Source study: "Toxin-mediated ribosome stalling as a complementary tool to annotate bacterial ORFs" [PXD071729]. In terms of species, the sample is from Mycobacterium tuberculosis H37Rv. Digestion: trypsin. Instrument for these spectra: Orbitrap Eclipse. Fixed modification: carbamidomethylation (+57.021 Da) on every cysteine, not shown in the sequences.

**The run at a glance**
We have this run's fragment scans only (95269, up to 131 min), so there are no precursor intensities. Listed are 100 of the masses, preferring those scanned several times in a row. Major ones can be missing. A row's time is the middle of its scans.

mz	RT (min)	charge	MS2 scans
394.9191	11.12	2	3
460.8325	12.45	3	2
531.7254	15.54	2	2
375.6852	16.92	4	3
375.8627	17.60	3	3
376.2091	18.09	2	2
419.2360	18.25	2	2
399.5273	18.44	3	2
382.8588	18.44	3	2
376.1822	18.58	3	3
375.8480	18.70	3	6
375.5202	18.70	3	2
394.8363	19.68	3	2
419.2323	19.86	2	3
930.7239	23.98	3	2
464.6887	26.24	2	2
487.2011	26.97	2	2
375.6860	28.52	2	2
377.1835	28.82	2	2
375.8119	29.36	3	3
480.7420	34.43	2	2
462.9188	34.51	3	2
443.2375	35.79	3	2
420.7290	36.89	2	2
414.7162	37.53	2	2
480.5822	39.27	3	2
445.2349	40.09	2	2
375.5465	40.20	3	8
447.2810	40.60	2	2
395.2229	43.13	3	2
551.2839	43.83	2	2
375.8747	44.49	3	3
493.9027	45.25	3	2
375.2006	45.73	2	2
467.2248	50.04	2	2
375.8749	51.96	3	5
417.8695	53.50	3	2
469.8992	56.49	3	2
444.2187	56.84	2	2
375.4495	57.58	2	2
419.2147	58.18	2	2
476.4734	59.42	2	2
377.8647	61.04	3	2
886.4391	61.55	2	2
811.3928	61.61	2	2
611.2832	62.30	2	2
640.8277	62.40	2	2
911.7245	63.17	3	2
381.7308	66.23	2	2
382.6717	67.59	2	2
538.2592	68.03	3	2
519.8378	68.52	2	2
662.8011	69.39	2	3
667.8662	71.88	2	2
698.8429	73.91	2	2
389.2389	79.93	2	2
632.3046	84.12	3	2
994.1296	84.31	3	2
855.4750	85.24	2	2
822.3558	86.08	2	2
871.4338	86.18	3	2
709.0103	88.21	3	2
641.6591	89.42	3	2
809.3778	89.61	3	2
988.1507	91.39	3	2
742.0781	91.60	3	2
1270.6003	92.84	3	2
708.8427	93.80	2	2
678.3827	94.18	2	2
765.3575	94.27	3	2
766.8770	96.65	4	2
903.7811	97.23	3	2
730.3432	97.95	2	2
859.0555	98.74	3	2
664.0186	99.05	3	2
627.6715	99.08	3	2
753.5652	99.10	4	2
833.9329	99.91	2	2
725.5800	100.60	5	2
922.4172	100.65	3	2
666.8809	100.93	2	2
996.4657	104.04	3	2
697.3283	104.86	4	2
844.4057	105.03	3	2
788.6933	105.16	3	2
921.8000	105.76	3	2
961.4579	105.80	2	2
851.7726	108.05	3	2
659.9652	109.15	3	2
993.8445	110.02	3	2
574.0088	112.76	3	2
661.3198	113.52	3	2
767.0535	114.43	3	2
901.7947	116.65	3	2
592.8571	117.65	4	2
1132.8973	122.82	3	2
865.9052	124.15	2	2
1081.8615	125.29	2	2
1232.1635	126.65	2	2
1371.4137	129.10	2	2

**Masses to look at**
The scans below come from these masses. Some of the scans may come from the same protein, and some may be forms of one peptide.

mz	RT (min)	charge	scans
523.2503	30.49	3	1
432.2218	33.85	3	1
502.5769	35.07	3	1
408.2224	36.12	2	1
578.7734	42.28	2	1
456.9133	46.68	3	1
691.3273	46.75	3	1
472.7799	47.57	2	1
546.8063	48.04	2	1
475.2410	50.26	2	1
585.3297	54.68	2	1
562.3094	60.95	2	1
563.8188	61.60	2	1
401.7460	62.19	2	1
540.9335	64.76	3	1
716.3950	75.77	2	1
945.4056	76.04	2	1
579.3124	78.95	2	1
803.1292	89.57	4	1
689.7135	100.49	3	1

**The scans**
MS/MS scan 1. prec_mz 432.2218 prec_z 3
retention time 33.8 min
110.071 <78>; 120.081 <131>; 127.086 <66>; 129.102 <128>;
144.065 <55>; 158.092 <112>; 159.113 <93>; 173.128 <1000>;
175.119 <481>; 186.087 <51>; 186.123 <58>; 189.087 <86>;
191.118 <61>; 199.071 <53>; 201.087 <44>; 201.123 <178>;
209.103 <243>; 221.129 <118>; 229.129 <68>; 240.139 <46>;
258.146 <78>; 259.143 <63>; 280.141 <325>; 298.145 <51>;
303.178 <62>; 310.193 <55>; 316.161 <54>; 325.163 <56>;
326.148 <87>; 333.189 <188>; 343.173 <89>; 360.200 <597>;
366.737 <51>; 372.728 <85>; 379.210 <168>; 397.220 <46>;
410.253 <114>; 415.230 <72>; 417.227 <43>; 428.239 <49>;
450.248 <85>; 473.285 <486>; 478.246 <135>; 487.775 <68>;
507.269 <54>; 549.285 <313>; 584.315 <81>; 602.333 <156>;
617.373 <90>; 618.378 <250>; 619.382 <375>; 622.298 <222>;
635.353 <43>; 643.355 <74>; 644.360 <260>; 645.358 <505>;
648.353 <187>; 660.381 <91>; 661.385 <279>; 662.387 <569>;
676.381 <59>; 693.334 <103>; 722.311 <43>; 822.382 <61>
Potential peptides:
1. AHAVAGDAELGQR (99%)
Protein: Bifunctional glutamine synthetase adenylyltransferase/adenylyl-removing enzyme (glnE, P9WN27)
Peak assignments: 360.200 is y3, 473.285 is y4, 175.119 is y1, 280.141 is b3, 209.103 is b2, 622.298 is b7, 379.210 is b4, 602.333 is y5, 158.092 is y1-NH3, 693.334 is b8, 343.173 is y3-NH3, 450.248 is b5, 584.315 is y5-H2O, 110.071 is immonium H, 303.178 is y2, 822.382 is b9, 507.269 is b6

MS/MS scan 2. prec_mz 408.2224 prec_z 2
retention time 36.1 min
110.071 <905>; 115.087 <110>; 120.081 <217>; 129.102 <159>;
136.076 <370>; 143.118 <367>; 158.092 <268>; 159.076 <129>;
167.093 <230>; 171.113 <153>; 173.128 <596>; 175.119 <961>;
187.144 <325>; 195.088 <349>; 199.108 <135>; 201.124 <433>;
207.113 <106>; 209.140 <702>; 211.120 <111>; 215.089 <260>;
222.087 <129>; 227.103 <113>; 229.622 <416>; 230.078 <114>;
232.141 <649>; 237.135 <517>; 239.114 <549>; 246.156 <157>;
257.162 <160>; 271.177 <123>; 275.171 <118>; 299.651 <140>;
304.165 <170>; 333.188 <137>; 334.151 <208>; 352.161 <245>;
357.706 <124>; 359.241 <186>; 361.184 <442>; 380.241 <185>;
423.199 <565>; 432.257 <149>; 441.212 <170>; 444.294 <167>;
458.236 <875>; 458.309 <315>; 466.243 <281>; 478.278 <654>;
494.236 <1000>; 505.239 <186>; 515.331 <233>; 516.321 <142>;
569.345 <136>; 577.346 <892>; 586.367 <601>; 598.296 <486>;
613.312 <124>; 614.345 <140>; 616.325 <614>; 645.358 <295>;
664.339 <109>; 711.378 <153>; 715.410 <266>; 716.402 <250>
Potential peptides:
1. NDAAGVLR (90%)
Protein: Bifunctional glutamine synthetase adenylyltransferase/adenylyl-removing enzyme (glnE, P9WN27)
Peak assignments: 175.119 is y1, 586.367 is y6, 158.092 is y1-NH3, 515.331 is y5, 444.294 is y4, 569.345 is y6-NH3, 271.177 is y2-NH3, 230.078 is b2
Likely also present: HVDAAIGTPEGR [z=3] - 232.141 is y2, 237.135 is b2, 352.161 is b3, 361.184 is y3, 423.199 is b4, 458.236 is y4, 494.236 is b5, 664.339 is b7

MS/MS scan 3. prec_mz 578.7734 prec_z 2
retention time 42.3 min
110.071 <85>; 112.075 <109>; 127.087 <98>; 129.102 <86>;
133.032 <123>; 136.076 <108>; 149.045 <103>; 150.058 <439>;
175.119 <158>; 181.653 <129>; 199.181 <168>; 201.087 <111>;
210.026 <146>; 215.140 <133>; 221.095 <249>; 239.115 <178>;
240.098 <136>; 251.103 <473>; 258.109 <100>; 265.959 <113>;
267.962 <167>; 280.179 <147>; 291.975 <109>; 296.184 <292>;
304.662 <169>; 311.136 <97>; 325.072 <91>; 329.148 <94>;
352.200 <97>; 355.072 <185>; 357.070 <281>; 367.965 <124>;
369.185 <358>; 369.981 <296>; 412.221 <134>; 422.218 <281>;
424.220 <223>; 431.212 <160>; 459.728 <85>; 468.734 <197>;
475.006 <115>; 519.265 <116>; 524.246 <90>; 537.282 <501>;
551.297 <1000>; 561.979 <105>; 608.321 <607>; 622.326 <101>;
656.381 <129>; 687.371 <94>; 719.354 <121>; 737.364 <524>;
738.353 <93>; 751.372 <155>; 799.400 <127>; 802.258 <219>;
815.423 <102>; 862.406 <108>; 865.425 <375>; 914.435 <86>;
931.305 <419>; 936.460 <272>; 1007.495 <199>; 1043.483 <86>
Potential peptides:
1. HTIGQAEQAAM (99%)
Protein: ESAT-6-like protein EsxG (esxG, O53692)
Peak assignments: 608.321 is b6, 737.364 is b7, 537.282 is b5, 150.058 is y1, 865.425 is b8, 369.185 is b7^2, 936.460 is b9, 221.095 is y2, 1007.495 is b10, 468.734 is b9^2, 239.115 is b2, 304.662 is b6^2, 719.354 is b7-H2O, 519.265 is b5-H2O, 311.136 is QAE-H2O internal, 352.200 is b3, 329.148 is QAE internal, 459.728 is b9-H2O^2, 110.071 is immonium H

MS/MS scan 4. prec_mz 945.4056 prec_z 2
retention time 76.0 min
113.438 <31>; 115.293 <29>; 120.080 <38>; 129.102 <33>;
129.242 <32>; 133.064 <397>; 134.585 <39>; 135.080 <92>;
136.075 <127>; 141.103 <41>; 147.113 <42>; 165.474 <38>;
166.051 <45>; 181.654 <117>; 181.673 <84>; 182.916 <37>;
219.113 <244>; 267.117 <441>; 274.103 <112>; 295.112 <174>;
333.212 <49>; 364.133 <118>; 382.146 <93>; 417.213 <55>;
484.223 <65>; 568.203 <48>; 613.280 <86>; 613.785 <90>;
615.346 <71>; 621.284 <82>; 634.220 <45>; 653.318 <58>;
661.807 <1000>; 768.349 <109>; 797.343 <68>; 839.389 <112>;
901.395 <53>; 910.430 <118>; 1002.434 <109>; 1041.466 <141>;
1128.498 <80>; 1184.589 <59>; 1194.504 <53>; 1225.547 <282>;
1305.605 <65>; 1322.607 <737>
Potential peptides:
1. YMSADPPSMAAFNADSSK (99%)
Protein: Uncharacterized protein Rv2576c (Rv2576c, P9WL83)
Peak assignments: 661.807 is y13^2, 1322.607 is y13, 267.117 is a2, 1225.547 is y12, 219.113 is AF internal, 295.112 is b2, 1041.466 is y10, 136.075 is immonium Y, 364.133 is b3-H2O, 910.430 is y9, 274.103 is SAD internal, 839.389 is y8, 768.349 is y7, 382.146 is b3, 613.785 is y12^2 isotope, 613.280 is y12^2, 621.284 is y6, 1128.498 is y11, 484.223 is PPSMA internal, 568.203 is b5, 147.113 is y1, 120.080 is immonium F, 129.102 is y1-H2O

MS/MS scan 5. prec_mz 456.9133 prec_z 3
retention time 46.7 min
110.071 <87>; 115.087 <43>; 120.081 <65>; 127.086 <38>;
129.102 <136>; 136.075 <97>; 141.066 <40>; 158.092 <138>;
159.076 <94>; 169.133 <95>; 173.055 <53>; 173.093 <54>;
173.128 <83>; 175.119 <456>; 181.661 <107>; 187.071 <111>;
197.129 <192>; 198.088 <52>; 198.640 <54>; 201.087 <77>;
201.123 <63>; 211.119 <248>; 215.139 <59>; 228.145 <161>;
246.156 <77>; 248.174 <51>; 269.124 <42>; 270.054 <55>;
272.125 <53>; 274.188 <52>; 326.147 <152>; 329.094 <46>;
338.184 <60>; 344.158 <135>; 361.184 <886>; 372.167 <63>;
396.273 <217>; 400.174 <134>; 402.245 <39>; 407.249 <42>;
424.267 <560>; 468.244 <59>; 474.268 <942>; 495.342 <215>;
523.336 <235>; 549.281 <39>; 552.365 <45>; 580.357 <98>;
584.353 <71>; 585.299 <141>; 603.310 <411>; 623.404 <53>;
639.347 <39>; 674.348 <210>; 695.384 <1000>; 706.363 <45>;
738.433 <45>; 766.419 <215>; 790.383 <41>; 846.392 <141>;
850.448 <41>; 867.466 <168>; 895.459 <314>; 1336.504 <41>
Potential peptides:
1. ARPVVGDAELGER (99%)
Protein: Bifunctional glutamine synthetase adenylyltransferase/adenylyl-removing enzyme (glnE, P9WN27)
Peak assignments: 695.384 is b7, 474.268 is y4, 361.184 is y3, 424.267 is b4, 175.119 is y1, 603.310 is y5, 895.459 is b9, 211.119 is b2-NH3, 523.336 is b5, 396.273 is a4, 495.342 is a5, 766.419 is b8, 674.348 is y6, 197.129 is PV internal, 867.466 is a9, 228.145 is b2, 585.299 is y5-H2O, 846.392 is y8, 158.092 is y1-NH3, 344.158 is y3-NH3, 187.071 is DA internal, 580.357 is b6, 169.133 is PV-CO internal, 159.076 is DA-CO internal, 201.087 is AE internal, 468.244 is PVVGD internal, 173.093 is AE-CO internal, 272.125 is VGD internal, 173.055 is GD internal, 552.365 is a6

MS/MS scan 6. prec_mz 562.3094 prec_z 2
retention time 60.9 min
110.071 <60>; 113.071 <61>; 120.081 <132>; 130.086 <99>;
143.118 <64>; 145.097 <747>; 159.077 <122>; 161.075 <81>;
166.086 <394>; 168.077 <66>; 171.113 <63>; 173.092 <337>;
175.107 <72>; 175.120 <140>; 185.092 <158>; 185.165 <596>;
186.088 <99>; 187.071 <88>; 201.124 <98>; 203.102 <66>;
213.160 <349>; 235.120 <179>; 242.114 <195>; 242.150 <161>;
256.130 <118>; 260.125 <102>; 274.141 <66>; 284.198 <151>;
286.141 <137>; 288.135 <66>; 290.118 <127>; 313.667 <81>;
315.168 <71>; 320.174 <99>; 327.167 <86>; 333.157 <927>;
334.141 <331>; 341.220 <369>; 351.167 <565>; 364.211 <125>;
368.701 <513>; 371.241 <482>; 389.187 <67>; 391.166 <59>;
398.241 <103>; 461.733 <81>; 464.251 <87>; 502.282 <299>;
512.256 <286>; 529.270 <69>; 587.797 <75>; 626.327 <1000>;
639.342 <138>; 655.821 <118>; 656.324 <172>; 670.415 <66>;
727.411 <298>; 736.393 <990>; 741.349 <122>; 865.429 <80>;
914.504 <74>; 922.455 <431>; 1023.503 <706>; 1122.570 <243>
Potential peptides:
1. LGLVDPPAGER (90%)
Protein: Bifunctional glutamine synthetase adenylyltransferase/adenylyl-removing enzyme (glnE, P9WN27)
Peak assignments: 626.327 is y6, 284.198 is b3, 175.120 is y1, 741.349 is y7, 313.667 is y6^2, 529.270 is y5, 143.118 is a2, 171.113 is b2
Likely also present: TATTGMVTGEPHMPVR [z=3] - 173.092 is b2, 274.141 is b3, 371.241 is y3, 502.282 is y4, 639.342 is y5, 736.393 is y6, 922.455 is y8, 1023.503 is y9, 1122.570 is y10

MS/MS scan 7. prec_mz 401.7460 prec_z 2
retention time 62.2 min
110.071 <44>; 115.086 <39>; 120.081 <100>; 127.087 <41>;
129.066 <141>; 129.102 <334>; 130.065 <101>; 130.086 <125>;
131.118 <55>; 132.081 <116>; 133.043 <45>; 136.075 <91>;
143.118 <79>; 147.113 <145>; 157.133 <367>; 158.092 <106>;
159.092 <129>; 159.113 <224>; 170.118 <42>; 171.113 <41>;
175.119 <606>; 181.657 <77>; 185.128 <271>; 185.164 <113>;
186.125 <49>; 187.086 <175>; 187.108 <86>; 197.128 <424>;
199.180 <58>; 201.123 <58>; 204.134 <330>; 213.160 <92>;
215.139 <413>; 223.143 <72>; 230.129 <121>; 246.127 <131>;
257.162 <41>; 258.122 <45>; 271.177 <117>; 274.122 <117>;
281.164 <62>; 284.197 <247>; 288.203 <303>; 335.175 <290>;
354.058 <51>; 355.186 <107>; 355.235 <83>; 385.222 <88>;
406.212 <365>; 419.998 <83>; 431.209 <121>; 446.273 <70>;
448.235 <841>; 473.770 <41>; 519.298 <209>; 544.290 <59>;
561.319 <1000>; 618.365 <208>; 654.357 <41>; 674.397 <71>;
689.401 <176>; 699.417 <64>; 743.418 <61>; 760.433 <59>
Potential peptides:
1. LAVIAMGK (99%)
Protein: Bifunctional glutamine synthetase adenylyltransferase/adenylyl-removing enzyme (glnE, P9WN27)
Peak assignments: 157.133 is a2, 406.212 is y4, 129.102 is y1-H2O, 204.134 is y2, 335.175 is y3, 185.128 is b2, 284.197 is b3, 519.298 is y5, 618.365 is y6, 689.401 is y7, 147.113 is y1, 130.086 is y1-NH3, 187.108 is y2-NH3, 355.235 is AVIA internal, 186.125 is y2-H2O

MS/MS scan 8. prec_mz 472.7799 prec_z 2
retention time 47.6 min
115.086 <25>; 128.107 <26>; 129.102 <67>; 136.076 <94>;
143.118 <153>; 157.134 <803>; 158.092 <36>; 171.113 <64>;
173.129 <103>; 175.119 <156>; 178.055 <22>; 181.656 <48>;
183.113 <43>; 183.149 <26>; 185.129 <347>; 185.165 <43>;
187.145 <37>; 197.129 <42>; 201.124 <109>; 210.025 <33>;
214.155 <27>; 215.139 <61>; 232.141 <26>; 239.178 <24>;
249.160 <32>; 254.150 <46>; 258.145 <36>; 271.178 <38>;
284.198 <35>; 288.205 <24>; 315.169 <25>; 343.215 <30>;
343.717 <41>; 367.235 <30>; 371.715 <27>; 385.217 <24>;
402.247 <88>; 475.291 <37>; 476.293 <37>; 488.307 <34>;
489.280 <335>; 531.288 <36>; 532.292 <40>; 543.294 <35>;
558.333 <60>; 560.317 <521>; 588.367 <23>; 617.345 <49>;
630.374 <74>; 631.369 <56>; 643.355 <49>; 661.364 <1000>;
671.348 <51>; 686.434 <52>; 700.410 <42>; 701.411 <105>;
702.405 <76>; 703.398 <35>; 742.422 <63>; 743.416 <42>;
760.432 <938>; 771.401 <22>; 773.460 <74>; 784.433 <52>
Potential peptides:
1. AIVTASGGLR (99%)
Protein: Uncharacterized protein Rv2576c (Rv2576c, P9WL83)
Peak assignments: 661.364 is y7, 760.432 is y8, 157.134 is a2, 560.317 is y6, 185.129 is b2, 489.280 is y5, 175.119 is y1, 143.118 is GL-CO internal, 201.124 is VT internal, 173.129 is VT-CO internal, 402.247 is y4, 171.113 is GL internal, 742.422 is y8-H2O, 643.355 is y7-H2O, 183.113 is VT-H2O internal, 271.178 is y2-NH3, 158.092 is y1-NH3, 284.198 is b3, 543.294 is y6-NH3, 367.235 is b4-H2O, 371.715 is y8-H2O^2, 315.169 is SGGL internal, 288.205 is y2, 385.217 is y4-NH3

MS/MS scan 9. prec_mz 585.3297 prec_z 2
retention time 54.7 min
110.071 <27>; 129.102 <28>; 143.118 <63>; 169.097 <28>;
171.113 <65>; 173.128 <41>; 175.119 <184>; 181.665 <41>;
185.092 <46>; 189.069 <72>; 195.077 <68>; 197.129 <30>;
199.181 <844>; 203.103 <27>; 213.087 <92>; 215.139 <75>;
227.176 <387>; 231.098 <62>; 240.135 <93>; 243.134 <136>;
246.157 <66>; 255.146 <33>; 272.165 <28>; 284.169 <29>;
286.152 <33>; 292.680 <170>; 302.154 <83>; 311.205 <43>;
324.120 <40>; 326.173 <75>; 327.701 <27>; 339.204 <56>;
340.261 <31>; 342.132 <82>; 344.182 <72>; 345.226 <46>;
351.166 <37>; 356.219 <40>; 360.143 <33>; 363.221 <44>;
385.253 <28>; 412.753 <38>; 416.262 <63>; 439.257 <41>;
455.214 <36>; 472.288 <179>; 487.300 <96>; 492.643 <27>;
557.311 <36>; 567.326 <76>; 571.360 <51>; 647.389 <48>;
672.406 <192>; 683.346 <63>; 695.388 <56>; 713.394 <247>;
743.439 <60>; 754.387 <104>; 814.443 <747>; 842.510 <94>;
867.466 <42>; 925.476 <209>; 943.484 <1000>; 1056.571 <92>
Potential peptides:
1. LLETEPAAVAR (99%)
Protein: Bifunctional glutamine synthetase adenylyltransferase/adenylyl-removing enzyme (glnE, P9WN27)
Peak assignments: 943.484 is y9, 199.181 is a2, 814.443 is y8, 227.176 is b2, 713.394 is y7, 925.476 is y9-H2O, 175.119 is y1, 292.680 is y6^2, 243.134 is LE internal, 487.300 is y5, 240.135 is PAA internal, 213.087 is ET-H2O internal, 1056.571 is y10, 342.132 is ETE-H2O internal, 567.326 is y6-NH3, 326.173 is LET-H2O internal, 215.139 is LE-CO internal, 344.182 is LET internal, 246.157 is y2, 171.113 is AV internal, 143.118 is AV-CO internal, 416.262 is y4, 231.098 is ET internal, 695.388 is y7-H2O, 339.204 is PAAV internal, 345.226 is y3, 439.257 is b4-H2O, 356.219 is b3, 360.143 is ETE internal, 284.169 is y6-NH3^2, 169.097 is PA internal, 203.103 is ET-CO internal

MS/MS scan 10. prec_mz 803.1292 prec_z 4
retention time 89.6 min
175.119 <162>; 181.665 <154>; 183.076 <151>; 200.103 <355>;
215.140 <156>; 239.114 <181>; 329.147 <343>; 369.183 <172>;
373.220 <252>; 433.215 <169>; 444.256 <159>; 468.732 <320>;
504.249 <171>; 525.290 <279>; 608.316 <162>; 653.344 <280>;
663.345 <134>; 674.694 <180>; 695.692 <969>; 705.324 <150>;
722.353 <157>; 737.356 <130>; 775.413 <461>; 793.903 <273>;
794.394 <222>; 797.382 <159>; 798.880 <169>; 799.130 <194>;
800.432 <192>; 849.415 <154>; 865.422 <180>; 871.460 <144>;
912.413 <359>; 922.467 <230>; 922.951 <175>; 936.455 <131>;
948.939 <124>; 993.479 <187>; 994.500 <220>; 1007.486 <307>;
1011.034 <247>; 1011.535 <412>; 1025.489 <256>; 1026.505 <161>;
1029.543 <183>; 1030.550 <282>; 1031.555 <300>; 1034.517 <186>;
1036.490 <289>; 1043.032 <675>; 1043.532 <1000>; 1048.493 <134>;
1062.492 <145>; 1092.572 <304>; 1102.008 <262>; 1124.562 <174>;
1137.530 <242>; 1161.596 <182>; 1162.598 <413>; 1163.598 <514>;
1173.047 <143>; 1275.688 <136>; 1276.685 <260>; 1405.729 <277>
Against scan 3, this peptide measures about 2052.96 Da heavier. The peaks in common include scan 3's b2, b6, b7, b7^2, b8, b9, b9^2 and b10.
Potential peptides:
1. HTIGQAEQAAMSAQAFHQGESSAAFQAAHAR (90%)
Protein: ESAT-6-like protein EsxG (esxG, O53692)
Peak assignments: 329.147 is QAE internal, 468.732 is b9^2, 1007.486 is b10, 1036.490 is y20^2, 653.344 is y6, 525.290 is y5, 1102.008 is y21^2, 1137.530 is y22^2, 799.130 is prec-NH3^4 isotope, 239.114 is b2, 865.422 is b8, 369.183 is b7^2, 504.249 is b10^2, 798.880 is prec-NH3^4, 433.215 is b8^2, 175.119 is y1, 608.316 is b6, 871.460 is y8, 1173.047 is y23^2, 936.455 is b9, 737.356 is b7, 948.939 is y18-NH3^2

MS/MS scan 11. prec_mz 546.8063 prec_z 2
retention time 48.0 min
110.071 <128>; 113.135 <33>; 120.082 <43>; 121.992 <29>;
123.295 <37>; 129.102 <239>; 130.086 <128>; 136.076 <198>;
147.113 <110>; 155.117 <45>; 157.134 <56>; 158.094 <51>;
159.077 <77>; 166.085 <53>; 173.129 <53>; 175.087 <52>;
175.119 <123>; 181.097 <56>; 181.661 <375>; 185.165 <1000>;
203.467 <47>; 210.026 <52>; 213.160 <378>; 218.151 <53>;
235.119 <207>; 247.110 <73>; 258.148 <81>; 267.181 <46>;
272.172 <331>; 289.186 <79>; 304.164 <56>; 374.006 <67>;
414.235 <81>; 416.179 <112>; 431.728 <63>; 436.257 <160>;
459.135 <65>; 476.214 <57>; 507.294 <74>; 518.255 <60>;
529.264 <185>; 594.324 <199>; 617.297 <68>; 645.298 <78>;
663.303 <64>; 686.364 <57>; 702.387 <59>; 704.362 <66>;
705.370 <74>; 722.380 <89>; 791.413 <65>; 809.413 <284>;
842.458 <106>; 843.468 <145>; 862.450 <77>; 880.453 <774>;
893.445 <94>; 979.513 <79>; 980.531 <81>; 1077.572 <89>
Potential peptides:
1. LVASQSAFAAK (99%)
Protein: ESAT-6-like protein EsxG (esxG, O53692)
Peak assignments: 185.165 is a2, 880.453 is y9, 213.160 is b2, 809.413 is y8, 129.102 is y1-H2O, 594.324 is y6, 436.257 is y4, 130.086 is y1-NH3, 147.113 is y1, 722.380 is y7, 289.186 is y3, 979.513 is y10, 159.077 is AS internal, 862.450 is y9-H2O, 507.294 is y5, 704.362 is y7-H2O, 791.413 is y8-H2O, 431.728 is y9-H2O^2, 218.151 is y2, 120.082 is immonium F

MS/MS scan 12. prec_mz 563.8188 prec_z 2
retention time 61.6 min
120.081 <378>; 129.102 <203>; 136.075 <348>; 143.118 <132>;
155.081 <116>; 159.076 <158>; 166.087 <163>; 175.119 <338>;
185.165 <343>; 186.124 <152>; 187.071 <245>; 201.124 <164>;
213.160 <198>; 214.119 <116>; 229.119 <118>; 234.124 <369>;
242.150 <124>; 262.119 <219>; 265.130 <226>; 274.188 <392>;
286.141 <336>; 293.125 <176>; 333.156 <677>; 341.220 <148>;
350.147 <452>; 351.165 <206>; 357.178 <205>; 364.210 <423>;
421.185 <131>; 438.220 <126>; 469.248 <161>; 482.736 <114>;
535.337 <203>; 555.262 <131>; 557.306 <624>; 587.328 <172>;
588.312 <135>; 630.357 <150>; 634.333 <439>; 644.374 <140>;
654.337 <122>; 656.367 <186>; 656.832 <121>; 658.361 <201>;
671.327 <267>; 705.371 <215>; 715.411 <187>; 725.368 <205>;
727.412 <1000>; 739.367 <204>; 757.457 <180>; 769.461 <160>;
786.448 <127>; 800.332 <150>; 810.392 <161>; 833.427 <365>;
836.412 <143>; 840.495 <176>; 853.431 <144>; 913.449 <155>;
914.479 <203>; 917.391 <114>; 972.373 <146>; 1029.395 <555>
Potential peptides:
1. VEQLVPADVR picked at isotope +1 (85%)
Protein: Bifunctional glutamine synthetase adenylyltransferase/adenylyl-removing enzyme (glnE, P9WN27)
Peak assignments: 557.306 is y5, 274.188 is y2, 175.119 is y1, 357.178 is b3, 656.367 is y6, 201.124 is a2, 769.461 is y7, 229.119 is b2

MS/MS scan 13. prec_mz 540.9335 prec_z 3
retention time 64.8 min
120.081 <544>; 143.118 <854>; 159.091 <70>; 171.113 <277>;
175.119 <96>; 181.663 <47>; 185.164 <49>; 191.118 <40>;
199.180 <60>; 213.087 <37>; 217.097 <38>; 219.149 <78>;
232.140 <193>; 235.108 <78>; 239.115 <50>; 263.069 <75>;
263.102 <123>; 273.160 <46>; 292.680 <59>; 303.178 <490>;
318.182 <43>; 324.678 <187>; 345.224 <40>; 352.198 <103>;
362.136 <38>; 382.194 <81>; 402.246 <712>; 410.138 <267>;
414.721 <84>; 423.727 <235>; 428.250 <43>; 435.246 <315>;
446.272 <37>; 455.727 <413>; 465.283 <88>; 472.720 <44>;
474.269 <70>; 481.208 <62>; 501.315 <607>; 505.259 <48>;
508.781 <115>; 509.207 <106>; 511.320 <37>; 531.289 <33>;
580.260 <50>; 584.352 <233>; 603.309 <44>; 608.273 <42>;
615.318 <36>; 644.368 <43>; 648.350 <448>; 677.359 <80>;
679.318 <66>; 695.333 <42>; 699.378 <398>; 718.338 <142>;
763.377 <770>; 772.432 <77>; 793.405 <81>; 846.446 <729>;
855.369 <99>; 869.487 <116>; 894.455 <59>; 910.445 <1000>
Potential peptides:
1. THLLPDPEDEEAVR (90%)
Protein: Bifunctional glutamine synthetase adenylyltransferase/adenylyl-removing enzyme (glnE, P9WN27)
Peak assignments: 718.338 is y6, 352.198 is b3, 175.119 is y1, 465.283 is b4, 677.359 is b6, 474.269 is y4, 239.115 is b2, 472.720 is y8^2, 603.309 is y5, 345.224 is y3
Likely also present: AVFDM(ox)VVAGR [z=2] - 171.113 is b2, 232.140 is y2, 303.178 is y3, 318.182 is b3, 402.246 is y4, 501.315 is y5, 648.350 is y6, 763.377 is y7, 910.445 is y8

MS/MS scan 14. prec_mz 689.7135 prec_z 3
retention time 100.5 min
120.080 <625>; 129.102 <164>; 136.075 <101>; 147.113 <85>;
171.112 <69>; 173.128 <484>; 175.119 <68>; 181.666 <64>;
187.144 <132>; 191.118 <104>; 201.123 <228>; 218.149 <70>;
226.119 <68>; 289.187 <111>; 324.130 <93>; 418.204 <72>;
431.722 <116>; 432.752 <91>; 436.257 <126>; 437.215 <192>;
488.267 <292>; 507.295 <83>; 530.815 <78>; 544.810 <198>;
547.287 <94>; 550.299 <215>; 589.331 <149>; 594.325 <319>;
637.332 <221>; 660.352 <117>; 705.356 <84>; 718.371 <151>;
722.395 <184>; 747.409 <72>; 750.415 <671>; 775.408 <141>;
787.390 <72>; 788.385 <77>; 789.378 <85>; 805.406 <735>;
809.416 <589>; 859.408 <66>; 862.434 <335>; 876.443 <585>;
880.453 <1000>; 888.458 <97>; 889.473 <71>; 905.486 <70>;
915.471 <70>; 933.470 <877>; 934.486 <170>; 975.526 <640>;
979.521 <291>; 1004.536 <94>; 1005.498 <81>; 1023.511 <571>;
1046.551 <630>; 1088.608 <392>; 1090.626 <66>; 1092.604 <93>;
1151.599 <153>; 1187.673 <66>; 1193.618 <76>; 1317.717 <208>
Compared with scan 11, the neutral mass is about 974.52 Da heavier. Recurring here: that scan's y2, y3, y4, y5, y6, y8, y9 and y10. Shifted by that mass: scan 11's b2 to 1187.673 (b11 here).
Potential peptides:
1. SLLDAHIPQLVASQSAFAAK (99%)
Protein: ESAT-6-like protein EsxG (esxG, O53692)
Peak assignments: 880.453 is y9, 750.415 is b7, 975.526 is b9, 120.080 is immonium F, 809.416 is y8, 173.128 is a2, 1088.608 is b10, 862.434 is y9-H2O, 594.325 is y6, 488.267 is b9^2, 979.521 is y10, 201.123 is b2, 637.332 is b6, 1317.717 is y13, 544.810 is b10^2, 437.215 is LDAH internal, 129.102 is y1-H2O, 436.257 is y4, 431.722 is y9-H2O^2, 289.187 is y3, 324.130 is DAH internal, 1092.604 is y11, 147.113 is y1, 705.356 is y7-NH3, 507.295 is y5, 218.149 is y2, 171.112 is VA internal, 226.119 is PQ internal, 1187.673 is b11

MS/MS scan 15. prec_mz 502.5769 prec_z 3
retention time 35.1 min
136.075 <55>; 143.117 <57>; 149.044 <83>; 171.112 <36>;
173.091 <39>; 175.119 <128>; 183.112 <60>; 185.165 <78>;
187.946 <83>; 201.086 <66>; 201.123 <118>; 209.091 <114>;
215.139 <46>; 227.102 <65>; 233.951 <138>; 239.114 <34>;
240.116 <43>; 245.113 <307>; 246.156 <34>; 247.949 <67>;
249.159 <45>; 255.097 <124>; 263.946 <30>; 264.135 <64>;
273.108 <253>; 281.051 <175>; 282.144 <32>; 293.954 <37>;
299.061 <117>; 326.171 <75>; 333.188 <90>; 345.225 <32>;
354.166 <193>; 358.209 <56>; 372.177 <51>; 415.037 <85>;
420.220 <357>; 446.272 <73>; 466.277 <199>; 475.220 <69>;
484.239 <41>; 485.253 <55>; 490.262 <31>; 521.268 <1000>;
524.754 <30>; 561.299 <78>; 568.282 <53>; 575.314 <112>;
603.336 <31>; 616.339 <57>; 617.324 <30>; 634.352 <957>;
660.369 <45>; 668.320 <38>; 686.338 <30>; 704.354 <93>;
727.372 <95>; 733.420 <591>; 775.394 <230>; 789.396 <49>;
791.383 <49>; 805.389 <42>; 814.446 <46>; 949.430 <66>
Potential peptides:
1. VAEASVCGEHPPPR (90%)
Protein: Bifunctional glutamine synthetase adenylyltransferase/adenylyl-removing enzyme (glnE, P9WN27)
Peak assignments: 466.277 is y4, 175.119 is y1, 475.220 is y8^2, 949.430 is y8, 143.117 is a2, 789.396 is y7, 171.112 is b2, 282.144 is b3-H2O, 603.336 is y5, 524.754 is y9^2
Likely also present: EVAEETGIR [z=2] - 345.225 is y3, 446.272 is y4, 575.314 is y5, 704.354 is y6, 775.394 is y7

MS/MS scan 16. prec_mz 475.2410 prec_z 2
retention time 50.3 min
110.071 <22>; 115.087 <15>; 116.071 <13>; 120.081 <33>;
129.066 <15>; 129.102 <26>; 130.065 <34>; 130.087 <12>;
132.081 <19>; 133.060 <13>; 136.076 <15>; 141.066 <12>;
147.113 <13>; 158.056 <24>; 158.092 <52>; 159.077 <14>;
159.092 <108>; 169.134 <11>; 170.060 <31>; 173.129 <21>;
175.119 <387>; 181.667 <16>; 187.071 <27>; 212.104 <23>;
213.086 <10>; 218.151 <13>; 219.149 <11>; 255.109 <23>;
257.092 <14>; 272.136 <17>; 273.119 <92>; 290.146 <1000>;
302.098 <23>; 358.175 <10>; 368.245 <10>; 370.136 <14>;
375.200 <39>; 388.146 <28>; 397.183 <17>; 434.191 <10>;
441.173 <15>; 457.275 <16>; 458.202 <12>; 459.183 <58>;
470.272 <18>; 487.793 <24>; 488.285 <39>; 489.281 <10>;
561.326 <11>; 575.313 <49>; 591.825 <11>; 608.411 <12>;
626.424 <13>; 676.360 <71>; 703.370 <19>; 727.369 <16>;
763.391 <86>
Potential peptides:
1. WSTSIAER (99%)
Protein: Bifunctional glutamine synthetase adenylyltransferase/adenylyl-removing enzyme (glnE, P9WN27)
Peak assignments: 175.119 is y1, 159.092 is immonium W, 763.391 is y7, 676.360 is y6, 158.092 is y1-NH3, 575.313 is y5, 488.285 is y4, 375.200 is y3, 470.272 is y4-H2O, 358.175 is y3-NH3

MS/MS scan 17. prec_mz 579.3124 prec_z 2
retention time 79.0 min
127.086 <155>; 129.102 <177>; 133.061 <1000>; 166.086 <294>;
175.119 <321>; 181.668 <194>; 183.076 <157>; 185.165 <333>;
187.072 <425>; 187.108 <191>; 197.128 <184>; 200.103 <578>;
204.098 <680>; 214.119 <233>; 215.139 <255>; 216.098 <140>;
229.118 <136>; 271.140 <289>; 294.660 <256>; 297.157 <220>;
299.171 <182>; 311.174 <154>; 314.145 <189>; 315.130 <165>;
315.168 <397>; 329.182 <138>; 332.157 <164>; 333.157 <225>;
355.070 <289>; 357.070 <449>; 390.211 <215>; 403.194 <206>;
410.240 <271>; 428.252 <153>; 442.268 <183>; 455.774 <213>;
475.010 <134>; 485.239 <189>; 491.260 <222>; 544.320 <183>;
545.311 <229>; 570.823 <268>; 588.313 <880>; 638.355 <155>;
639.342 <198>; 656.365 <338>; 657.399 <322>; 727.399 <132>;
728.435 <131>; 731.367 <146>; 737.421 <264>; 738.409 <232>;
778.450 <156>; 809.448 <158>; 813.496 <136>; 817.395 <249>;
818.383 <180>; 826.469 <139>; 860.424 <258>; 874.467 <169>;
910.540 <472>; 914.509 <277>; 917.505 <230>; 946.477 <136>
Potential peptides:
1. VNTLLDVAQAN (99%)
Protein: ESAT-6-like protein EsxG (esxG, O53692)
Peak assignments: 133.061 is y1, 204.098 is y2, 187.072 is y2-NH3, 315.168 is b3, 656.365 is b6, 271.140 is AQA internal, 410.240 is b4-H2O, 737.421 is b7-H2O, 214.119 is b2, 738.409 is b7-NH3, 297.157 is b3-H2O, 403.194 is y4, 639.342 is b6-NH3, 485.239 is y5-NH3, 314.145 is y3-H2O, 442.268 is NTLL internal, 299.171 is VAQ internal, 315.130 is y3-NH3, 332.157 is y3, 809.448 is b8-NH3, 638.355 is b6-H2O, 311.174 is NTL-H2O internal, 428.252 is b4, 826.469 is b8, 329.182 is NTL internal

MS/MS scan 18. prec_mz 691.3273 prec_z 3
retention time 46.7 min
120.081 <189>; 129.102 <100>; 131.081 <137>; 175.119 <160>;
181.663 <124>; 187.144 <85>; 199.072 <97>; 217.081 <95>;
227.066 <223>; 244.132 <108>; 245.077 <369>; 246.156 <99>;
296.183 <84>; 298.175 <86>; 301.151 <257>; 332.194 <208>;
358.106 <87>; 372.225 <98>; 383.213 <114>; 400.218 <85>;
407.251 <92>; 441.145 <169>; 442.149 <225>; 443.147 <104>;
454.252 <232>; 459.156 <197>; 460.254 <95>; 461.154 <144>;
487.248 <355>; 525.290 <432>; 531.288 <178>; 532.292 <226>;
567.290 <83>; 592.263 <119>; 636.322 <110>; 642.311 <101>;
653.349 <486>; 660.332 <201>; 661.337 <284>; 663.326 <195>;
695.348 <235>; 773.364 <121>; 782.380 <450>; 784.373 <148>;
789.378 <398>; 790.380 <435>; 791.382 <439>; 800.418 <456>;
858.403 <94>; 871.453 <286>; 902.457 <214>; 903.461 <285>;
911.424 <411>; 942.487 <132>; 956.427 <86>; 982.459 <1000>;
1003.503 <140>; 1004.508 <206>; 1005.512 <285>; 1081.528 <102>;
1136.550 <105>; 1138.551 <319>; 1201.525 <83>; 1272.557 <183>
Compared with scan 10, this peptide measures about 1137.53 Da lighter. Shared peaks include scan 10's y1, y5, y6 and y8.
Potential peptides:
1. SAQAFHQGESSAAFQAAHAR (99%)
Protein: ESAT-6-like protein EsxG (esxG, O53692)
Peak assignments: 653.349 is y6, 800.418 is y7, 525.290 is y5, 871.453 is y8, 454.252 is y4, 120.081 is immonium F, 1272.557 is b13, 175.119 is y1, 784.373 is y15^2, 131.081 is a2, 942.487 is y9, 592.263 is b12-H2O^2, 383.213 is y3, 636.322 is y6-NH3, 246.156 is y2, 956.427 is b9, 1201.525 is b12

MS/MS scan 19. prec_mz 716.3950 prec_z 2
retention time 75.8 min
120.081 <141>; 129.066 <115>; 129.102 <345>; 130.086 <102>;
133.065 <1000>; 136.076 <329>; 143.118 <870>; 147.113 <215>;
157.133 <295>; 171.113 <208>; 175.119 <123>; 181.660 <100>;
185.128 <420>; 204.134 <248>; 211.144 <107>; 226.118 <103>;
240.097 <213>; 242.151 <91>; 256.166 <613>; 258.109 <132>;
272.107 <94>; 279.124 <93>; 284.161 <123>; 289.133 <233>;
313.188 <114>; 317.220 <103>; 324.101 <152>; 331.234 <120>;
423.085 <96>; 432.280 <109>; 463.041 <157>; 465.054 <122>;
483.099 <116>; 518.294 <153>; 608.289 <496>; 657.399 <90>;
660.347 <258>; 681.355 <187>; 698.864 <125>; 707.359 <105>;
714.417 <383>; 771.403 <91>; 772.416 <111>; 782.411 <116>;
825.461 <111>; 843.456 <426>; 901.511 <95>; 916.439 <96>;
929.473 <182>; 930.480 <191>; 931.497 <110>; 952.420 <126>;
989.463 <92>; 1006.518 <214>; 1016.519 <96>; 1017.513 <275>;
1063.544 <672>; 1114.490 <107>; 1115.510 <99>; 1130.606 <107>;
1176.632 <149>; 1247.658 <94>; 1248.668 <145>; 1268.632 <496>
Potential peptides:
1. LAALGYEGPQTALK (99%)
Protein: Bifunctional glutamine synthetase adenylyltransferase/adenylyl-removing enzyme (glnE, P9WN27)
Peak assignments: 1063.544 is y10, 256.166 is b3, 843.456 is y8, 185.128 is b2, 714.417 is y7, 129.102 is y1-H2O, 136.076 is immonium Y, 157.133 is a2, 147.113 is y1, 1006.518 is y9, 1176.632 is y11, 1248.668 is y12 isotope, 331.234 is y3, 313.188 is AALG internal, 432.280 is y4, 130.086 is y1-NH3, 1247.658 is y12, 242.151 is ALG internal, 657.399 is y6
Likely also present: GIEQYCKPGANFTYNSIGK [z=3] - 171.113 is b2, 204.134 is y2, 317.220 is y3, 518.294 is y5, 681.355 is y6, 929.473 is y8, 1268.632 is y12

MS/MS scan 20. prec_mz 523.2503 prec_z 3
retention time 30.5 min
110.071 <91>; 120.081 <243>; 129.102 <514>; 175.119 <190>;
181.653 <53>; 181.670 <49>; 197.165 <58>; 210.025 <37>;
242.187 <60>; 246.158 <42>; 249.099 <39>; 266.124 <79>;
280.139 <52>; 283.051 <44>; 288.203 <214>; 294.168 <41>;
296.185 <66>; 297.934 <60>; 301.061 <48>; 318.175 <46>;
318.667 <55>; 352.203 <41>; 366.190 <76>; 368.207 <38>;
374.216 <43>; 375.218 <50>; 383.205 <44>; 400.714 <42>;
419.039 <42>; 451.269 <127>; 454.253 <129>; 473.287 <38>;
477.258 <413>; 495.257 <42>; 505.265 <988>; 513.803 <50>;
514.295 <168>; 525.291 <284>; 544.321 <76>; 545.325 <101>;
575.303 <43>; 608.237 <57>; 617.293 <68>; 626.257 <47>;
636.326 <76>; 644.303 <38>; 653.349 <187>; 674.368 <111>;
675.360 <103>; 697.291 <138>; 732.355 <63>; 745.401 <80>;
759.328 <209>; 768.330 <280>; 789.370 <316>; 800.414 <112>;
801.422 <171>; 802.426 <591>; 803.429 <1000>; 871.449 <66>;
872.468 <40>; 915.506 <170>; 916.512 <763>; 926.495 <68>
Compared with scan 18, this peptide measures about 504.23 Da lighter. The peaks in common include that scan's y1, y2, y4, y5, y6, y7 and y8. Shifted by that mass: scan 18's b12 to 697.291 (b7 here), b13 to 768.330 (b8 here).
Potential peptides:
1. HQGESSAAFQAAHAR (99%)
Protein: ESAT-6-like protein EsxG (esxG, O53692)
Peak assignments: 525.291 is y5, 768.330 is b8, 120.081 is immonium F, 175.119 is y1, 653.349 is y6, 697.291 is b7, 454.253 is y4, 800.414 is y7, 110.071 is immonium H, 266.124 is b2, 636.326 is y6-NH3, 366.190 is y3-NH3, 871.449 is y8, 608.237 is b6-H2O, 318.667 is y6-NH3^2, 280.139 is AAH internal, 626.257 is b6, 246.158 is y2, 400.714 is y7^2, 249.099 is b2-NH3

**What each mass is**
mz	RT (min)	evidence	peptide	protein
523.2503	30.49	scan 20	HQGESSAAFQAAHAR	esxG
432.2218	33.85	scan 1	AHAVAGDAELGQR	glnE
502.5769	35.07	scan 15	VAEASVCGEHPPPR	glnE
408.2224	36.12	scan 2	NDAAGVLR	glnE
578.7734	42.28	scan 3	HTIGQAEQAAM	esxG
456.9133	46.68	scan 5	ARPVVGDAELGER	glnE
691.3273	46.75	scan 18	SAQAFHQGESSAAFQAAHAR	esxG
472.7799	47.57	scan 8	AIVTASGGLR	Rv2576c
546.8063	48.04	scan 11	LVASQSAFAAK	esxG
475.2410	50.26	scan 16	WSTSIAER	glnE
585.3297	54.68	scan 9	LLETEPAAVAR	glnE
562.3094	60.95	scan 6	LGLVDPPAGER	glnE
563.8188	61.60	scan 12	VEQLVPADVR picked at isotope +1	glnE
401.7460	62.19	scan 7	LAVIAMGK	glnE
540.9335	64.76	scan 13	THLLPDPEDEEAVR	glnE
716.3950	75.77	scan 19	LAALGYEGPQTALK	glnE
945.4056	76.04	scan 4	YMSADPPSMAAFNADSSK	Rv2576c
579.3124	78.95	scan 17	VNTLLDVAQAN	esxG
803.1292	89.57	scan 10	HTIGQAEQAAMSAQAFHQGESSAAFQAAHAR	esxG
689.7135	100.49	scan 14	SLLDAHIPQLVASQSAFAAK	esxG

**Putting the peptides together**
- Scans 1, 2, 5, 6, 7, 9, 12, 13, 15, 16 and 19: 11 peptides of Bifunctional glutamine synthetase adenylyltransferase/adenylyl-removing enzyme (glnE, P9WN27). These scans cover residues 19-29, 198-219, 301-313, 342-351, 431-444, 458-465, 511-524, 624-634, 751-758 and 813-825 of its 994 residues.
- Scans 3, 10, 11, 14, 17, 18 and 20: 7 peptides of ESAT-6-like protein EsxG (esxG, O53692). These scans cover residues 2-21, 27-57 and 65-75 of its 97 residues.
- Scans 4 and 8: 2 peptides of Uncharacterized protein Rv2576c (Rv2576c, P9WL83). These scans cover residues 68-85 and 113-122 of its 154 residues.